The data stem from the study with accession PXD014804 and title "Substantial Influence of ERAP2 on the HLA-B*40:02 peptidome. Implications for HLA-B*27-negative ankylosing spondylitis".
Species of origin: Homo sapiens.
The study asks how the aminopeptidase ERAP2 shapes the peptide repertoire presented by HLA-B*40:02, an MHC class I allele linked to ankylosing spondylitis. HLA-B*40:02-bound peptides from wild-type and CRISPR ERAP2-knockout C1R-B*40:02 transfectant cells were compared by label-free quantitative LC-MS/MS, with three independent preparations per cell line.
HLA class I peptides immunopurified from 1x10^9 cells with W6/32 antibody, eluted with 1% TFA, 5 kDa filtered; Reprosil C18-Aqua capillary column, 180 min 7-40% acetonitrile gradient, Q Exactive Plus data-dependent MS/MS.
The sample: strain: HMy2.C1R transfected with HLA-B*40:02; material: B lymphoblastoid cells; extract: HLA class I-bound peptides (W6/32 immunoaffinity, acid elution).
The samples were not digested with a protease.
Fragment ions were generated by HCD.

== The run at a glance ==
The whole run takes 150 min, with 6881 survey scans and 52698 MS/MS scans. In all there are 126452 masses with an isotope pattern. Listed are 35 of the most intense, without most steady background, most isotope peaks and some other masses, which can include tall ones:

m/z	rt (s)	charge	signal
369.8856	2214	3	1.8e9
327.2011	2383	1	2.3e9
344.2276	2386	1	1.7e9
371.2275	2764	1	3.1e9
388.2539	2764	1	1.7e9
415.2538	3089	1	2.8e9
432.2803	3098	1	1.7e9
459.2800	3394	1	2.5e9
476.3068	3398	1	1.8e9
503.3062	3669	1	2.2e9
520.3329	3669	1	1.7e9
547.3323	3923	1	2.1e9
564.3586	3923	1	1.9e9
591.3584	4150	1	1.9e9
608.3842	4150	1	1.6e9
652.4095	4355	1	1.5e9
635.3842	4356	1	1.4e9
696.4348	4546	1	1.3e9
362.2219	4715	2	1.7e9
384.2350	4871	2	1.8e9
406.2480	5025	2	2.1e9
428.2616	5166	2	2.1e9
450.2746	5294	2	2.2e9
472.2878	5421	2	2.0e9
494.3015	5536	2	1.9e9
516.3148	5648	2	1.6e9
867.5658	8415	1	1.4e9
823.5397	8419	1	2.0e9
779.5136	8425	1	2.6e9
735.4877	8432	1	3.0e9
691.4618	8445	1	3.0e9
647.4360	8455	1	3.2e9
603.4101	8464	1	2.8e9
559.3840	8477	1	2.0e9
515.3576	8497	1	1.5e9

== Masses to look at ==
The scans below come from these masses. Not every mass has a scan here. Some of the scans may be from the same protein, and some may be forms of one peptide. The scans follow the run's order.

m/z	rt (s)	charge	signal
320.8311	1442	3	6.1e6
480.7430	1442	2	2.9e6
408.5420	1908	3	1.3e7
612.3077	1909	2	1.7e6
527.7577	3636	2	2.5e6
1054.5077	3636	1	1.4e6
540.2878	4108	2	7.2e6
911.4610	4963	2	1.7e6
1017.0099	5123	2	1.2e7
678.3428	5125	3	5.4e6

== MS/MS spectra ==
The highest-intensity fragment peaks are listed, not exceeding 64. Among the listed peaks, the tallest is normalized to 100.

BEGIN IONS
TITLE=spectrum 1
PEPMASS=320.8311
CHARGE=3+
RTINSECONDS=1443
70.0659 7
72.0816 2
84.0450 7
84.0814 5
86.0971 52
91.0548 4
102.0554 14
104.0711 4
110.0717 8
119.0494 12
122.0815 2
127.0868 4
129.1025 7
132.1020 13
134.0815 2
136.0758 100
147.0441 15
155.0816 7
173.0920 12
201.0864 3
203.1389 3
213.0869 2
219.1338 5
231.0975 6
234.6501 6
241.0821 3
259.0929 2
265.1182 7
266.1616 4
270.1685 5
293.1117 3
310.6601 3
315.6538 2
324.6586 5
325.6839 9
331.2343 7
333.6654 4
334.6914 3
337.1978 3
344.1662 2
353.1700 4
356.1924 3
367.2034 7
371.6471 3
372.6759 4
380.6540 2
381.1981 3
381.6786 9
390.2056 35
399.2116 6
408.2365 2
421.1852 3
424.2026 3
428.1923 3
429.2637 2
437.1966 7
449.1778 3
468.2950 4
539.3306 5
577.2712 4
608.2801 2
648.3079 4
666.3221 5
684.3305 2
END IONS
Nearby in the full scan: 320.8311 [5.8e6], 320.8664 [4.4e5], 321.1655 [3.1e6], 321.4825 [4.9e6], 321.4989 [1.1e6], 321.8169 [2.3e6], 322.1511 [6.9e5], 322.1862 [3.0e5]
Explained peaks: y1 +L 132.1020, y2 +A 203.1389, y3 +K 331.2343, y4 +H 468.2950, y4++ 234.6501, y5 +A 539.3306, y5++ 270.1685, y6++ +E 334.6914, y7++ +E 399.2116, b2 +YE 293.1117, y6-H2O++ 325.6839, y7-H2O++ 390.2056, a2 265.1182, internal EA-CO 173.0920, internal EA 201.0864, internal EE-CO 231.0975, internal EE-H2O 241.0821, internal EE 259.0929, internal HK 266.1616, internal AHK 337.1978, internal AHKA 408.2365, imm E-H2O 84.0450, imm K-NH3 84.0814, imm L/I 86.0971, imm E 102.0554, imm H 110.0717, imm Y 136.0758
Sequence: YEEAHKAL (prob. 0.99)
Source protein: N-glycosylase/DNA lyase (OGG1, O15527)

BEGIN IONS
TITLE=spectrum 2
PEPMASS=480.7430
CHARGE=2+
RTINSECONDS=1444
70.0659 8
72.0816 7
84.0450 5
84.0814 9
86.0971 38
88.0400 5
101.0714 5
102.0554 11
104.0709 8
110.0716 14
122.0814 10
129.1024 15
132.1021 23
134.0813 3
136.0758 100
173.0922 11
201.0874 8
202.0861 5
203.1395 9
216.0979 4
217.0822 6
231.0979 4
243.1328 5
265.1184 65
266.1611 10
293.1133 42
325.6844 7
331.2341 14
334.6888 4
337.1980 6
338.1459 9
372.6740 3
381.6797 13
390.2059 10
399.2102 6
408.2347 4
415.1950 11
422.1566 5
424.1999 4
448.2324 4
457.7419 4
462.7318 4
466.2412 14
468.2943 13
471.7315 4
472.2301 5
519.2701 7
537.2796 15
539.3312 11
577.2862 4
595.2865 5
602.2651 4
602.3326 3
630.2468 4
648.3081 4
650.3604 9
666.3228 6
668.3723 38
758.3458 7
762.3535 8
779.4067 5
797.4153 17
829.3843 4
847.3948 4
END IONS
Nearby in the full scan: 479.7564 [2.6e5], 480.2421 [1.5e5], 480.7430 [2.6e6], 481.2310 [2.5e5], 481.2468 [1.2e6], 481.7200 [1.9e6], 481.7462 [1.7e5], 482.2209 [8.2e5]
Same neutral mass as scan 1, at another charge and at about the same time. The peaks in common include that scan's b2, y1, y2, y3, y4, y5, y6++ and y7++.
Explained peaks: y1 +L 132.1021, y2 +A 203.1395, y3 +K 331.2341, y4 +H 468.2943, y5 +A 539.3312, y6 +E 668.3723, y6++ 334.6888, y7 +E 797.4153, y7++ 399.2102, b2 +YE 293.1133, b3 +E 422.1566, b5 +AH 630.2468, b6 +K 758.3458, b7 +A 829.3843, b7++ 415.1950, y6-H2O 650.3604, y6-H2O++ 325.6844, y7-H2O 779.4067, y7-H2O++ 390.2059, a2 265.1184, precursor-NH3++ 472.2301, internal EA-CO 173.0922, internal EA 201.0874, internal HK 266.1611, internal AHK 337.1980, internal EAH 338.1459, internal AHKA 408.2347, internal EAHK 466.2412, imm E-H2O 84.0450, imm K-NH3 84.0814, imm L/I 86.0971, imm E 102.0554, imm H 110.0716, imm Y 136.0758
Sequence: YEEAHKAL (prob. 0.99)
Source protein: N-glycosylase/DNA lyase (OGG1, O15527)

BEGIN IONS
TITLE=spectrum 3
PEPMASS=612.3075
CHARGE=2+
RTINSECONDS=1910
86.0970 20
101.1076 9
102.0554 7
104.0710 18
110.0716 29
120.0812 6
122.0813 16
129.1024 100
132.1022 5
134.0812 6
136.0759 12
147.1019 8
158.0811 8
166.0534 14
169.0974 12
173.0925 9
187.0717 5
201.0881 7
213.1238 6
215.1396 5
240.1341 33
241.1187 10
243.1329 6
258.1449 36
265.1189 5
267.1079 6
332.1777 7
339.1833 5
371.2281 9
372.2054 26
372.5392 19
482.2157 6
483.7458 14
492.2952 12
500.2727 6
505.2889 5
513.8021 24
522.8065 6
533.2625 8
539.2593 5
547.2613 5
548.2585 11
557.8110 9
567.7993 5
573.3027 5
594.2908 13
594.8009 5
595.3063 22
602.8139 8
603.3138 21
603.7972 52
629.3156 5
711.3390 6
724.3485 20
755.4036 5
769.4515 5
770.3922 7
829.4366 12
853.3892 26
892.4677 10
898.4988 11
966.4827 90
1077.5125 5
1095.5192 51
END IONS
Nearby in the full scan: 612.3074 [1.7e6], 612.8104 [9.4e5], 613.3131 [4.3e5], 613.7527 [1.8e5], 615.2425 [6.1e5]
Explained peaks: y4 595.3063, y5 +E 724.3485, y6 +E 853.3892, y7 +L 966.4827, y7++ 483.7458, y8 +E 1095.5192, y8++ 548.2585, b2 +KE 258.1449, b3 +L 371.2281, b4 +E 500.2727, b5 +E 629.3156, y8-H2O 1077.5125, y8-H2O++ 539.2593, b2-H2O 240.1341, b2-NH3 241.1187, a1 101.1076, precursor-H2O++ 603.3138, precursor-NH3++ 603.7972, imm L/I 86.0970, imm E 102.0554, imm Y 136.0759
Sequence: KELEEWYAR (prob. 0.99)
Source protein: Clathrin light chain A (CLTA, P09496)

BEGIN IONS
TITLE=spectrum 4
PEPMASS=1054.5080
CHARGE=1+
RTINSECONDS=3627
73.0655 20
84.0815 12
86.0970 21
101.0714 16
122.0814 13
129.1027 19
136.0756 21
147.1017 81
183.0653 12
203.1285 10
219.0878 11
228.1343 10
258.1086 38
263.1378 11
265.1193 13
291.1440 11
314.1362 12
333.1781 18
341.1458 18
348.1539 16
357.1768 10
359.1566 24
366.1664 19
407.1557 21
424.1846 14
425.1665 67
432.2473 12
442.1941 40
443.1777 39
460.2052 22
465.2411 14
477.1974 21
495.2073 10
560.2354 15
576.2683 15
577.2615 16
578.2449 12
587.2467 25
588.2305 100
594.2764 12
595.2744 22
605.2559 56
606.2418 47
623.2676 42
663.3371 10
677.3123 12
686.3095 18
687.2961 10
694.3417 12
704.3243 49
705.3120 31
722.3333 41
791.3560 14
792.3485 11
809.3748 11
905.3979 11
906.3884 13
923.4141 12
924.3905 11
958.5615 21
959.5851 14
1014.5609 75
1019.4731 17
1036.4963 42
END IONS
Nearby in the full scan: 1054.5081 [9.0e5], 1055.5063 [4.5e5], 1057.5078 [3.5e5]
Explained peaks: y3 +SNL 333.1781, y4 +V 432.2473, b2 +QE 258.1086, b3 +T 359.1566, b4 +T 460.2052, b5 +Y 623.2676, b6 +V 722.3333, b7 +S 809.3748, b8 +N 923.4141, y2-H2O 228.1343, b4-H2O 442.1941, b4-NH3 443.1777, b5-H2O 605.2559, b5-NH3 606.2418, b6-H2O 704.3243, b6-NH3 705.3120, b7-H2O 791.3560, b7-NH3 792.3485, b8-H2O 905.3979, b8-NH3 906.3884, a1 101.0714, a5 595.2744, a6 694.3417, precursor-H2O 1036.4963, internal YV 263.1378, internal TY 265.1193, internal TTY-H2O 348.1539, internal TTY 366.1664, internal ETTY 495.2073, imm L/I 86.0970, imm Y 136.0756
Sequence: QETTYVSNL (prob. 0.99)
Source protein: GPN-loop GTPase 1 (GPN1, Q9HCN4)

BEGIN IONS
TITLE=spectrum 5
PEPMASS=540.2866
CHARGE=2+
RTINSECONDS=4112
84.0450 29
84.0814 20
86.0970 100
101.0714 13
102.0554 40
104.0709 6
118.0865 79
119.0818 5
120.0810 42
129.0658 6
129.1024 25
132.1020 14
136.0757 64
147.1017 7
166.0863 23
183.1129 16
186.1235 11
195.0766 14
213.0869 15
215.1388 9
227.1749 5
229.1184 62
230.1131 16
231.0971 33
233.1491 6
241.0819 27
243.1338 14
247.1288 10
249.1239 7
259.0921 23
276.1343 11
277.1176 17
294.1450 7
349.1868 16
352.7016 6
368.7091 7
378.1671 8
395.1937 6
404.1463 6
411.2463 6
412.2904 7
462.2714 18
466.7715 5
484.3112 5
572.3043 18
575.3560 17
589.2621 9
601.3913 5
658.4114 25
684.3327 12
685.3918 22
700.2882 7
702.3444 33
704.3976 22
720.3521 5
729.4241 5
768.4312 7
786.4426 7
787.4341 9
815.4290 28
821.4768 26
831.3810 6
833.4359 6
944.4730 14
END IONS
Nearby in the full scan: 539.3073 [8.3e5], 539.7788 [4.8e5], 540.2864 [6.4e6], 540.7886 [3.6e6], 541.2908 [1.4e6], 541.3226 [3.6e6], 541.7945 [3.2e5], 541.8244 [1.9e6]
Explained peaks: y1 +V 118.0865, y2 +E 247.1288, y5 +KIL 601.3913, y6 +G 658.4114, y7 +Y 821.4768, y7++ 411.2463, b2 +EE 259.0921, b6 720.3521, b7 +L 833.4359, y2-H2O 229.1184, b2-H2O 241.0819, b3-H2O 404.1463, b5-H2O 589.2621, b6-H2O 702.3444, b7-H2O 815.4290, b8-H2O 944.4730, a1 102.0554, a2 231.0971, internal GK 186.1235, internal LE-CO 215.1388, internal IL 227.1749, internal LE 243.1338, internal YGK 349.1868, internal GKIL 412.2904, internal YGKI 462.2714, internal KILE 484.3112, imm E-H2O 84.0450, imm K-NH3 84.0814, imm L/I 86.0970, imm Y 136.0757
Sequence: EEYGKILEV (prob. 0.99)
Source protein: DNA mismatch repair protein Mlh1 (MLH1, P40692)

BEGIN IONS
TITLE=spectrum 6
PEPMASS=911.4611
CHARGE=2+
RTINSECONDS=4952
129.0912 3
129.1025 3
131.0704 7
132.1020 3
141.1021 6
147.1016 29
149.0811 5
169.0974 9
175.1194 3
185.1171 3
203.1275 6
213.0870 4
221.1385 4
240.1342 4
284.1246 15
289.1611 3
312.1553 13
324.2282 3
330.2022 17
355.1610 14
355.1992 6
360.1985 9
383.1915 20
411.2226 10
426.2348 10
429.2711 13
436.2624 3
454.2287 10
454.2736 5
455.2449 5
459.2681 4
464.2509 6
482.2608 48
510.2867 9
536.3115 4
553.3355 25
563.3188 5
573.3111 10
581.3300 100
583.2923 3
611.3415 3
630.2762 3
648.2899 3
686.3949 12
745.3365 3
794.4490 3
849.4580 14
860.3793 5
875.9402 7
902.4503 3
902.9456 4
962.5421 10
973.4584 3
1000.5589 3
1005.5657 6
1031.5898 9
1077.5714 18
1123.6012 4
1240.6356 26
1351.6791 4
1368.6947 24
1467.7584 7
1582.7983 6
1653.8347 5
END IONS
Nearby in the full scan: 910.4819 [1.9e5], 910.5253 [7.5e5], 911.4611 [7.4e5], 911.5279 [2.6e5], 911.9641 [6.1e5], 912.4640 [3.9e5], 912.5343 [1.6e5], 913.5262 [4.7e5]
Explained peaks: y1 +R 175.1194, y2 +N 289.1611, y3 +A 360.1985, y4 +V 459.2681, y5 +N 573.3111, y6 +L 686.3949, y7 +Y 849.4580, y8 +L 962.5421, y9 +D 1077.5714, y10 +Y 1240.6356, y11 +Q 1368.6947, y12 +V 1467.7584, y13 +D 1582.7983, y14 +A 1653.8347, y15++ +P 875.9402, b2 +AP 169.0974, b3 +A 240.1342, b4 +D 355.1610, b5 +V 454.2287, b8 +QYD 860.3793, b9 +L 973.4584, y11-NH3 1351.6791, a2 141.1021, a5 426.2348, precursor-H2O++ 902.4503, precursor-NH3++ 902.9456, internal PAD 284.1246, internal PADV 383.1915
Sequence: APADVQYDLYLNVANR (prob. 0.99)
Source protein: Interleukin-3 receptor subunit alpha (IL3RA, P26951)

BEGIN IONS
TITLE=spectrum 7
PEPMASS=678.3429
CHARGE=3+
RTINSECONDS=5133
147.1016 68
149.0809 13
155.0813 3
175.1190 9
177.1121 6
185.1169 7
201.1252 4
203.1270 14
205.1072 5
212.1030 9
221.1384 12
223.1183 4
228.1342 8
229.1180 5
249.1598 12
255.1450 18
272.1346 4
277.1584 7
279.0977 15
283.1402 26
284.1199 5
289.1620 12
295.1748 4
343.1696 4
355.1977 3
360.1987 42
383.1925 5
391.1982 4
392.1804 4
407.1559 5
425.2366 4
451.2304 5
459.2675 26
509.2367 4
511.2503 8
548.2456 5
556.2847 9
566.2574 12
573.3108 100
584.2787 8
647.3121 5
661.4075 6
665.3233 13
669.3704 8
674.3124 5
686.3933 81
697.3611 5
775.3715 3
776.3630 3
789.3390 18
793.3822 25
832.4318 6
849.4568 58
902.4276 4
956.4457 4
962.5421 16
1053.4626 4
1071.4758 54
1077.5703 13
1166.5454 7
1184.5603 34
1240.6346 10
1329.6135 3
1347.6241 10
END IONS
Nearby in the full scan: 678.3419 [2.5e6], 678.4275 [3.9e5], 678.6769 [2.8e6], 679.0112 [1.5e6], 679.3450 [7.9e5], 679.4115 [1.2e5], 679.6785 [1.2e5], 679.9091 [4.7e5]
Compared with scan 6, the neutral mass is about 211.10 Da heavier. The peaks in common include scan 6's y3, y4, y5, y6, y7, y8, y9 and y10. Moved by the same mass: that scan's b3 to 451.2304 (b6 here), b4 to 566.2574 (b7 here), b5 to 665.3233 (b8 here), b8 to 1071.4758 (b11 here), b9 to 1184.5603 (b12 here).
Explained peaks: y1 +R 175.1190, y2 +N 289.1620, y3 +A 360.1987, y4 +V 459.2675, y5 +N 573.3108, y6 +L 686.3933, y7 +Y 849.4568, y7++ 425.2366, y8 +L 962.5421, y9 +D 1077.5703, y10 +Y 1240.6346, b2 +GP 155.0813, b3 +G 212.1030, b4 +A 283.1402, b6 +PA 451.2304, b7 +D 566.2574, b8 +V 665.3233, b9 +Q 793.3822, b10 +Y 956.4457, b11 +D 1071.4758, b12 +L 1184.5603, b13 +Y 1347.6241, y2-NH3 272.1346, y3-NH3 343.1696, y5-NH3 556.2847, y6-NH3 669.3704, y7-NH3 832.4318, b7-H2O 548.2456, b8-H2O 647.3121, b9-H2O 775.3715, b9-NH3 776.3630, b11-H2O 1053.4626, b12-H2O 1166.5454, b13-H2O 1329.6135, a4 255.1450, internal DL-CO 201.1252, internal VQ 228.1342, internal DL 229.1180, internal YD 279.0977, internal PADV 383.1925, internal VQY 391.1982, internal YDL 392.1804, internal QYD 407.1559, internal PGAPAD 509.2367, internal PADVQ 511.2503, internal PADVQY 674.3124
Sequence: GPGAPADVQYDLYLNVANR (prob. 0.99)
Source protein: Interleukin-3 receptor subunit alpha (IL3RA, P26951)

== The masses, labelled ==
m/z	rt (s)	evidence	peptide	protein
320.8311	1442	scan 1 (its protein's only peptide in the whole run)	YEEAHKAL	OGG1 (rests on one peptide)
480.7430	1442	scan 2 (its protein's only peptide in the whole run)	YEEAHKAL	OGG1 (rests on one peptide)
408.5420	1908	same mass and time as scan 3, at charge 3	KELEEWYAR	CLTA
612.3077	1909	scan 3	KELEEWYAR	CLTA
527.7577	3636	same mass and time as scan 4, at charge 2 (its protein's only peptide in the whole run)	QETTYVSNL	GPN1 (rests on one peptide)
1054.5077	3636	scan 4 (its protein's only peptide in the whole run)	QETTYVSNL	GPN1 (rests on one peptide)
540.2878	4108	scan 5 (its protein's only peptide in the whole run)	EEYGKILEV	MLH1 (rests on one peptide)
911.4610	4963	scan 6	APADVQYDLYLNVANR	IL3RA
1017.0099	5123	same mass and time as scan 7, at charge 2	GPGAPADVQYDLYLNVANR	IL3RA
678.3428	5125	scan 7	GPGAPADVQYDLYLNVANR	IL3RA

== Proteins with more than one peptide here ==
- Scans 6 and 7: 2 peptides of Interleukin-3 receptor subunit alpha (IL3RA, P26951). These scans cover residues 127-145 of its 378 residues.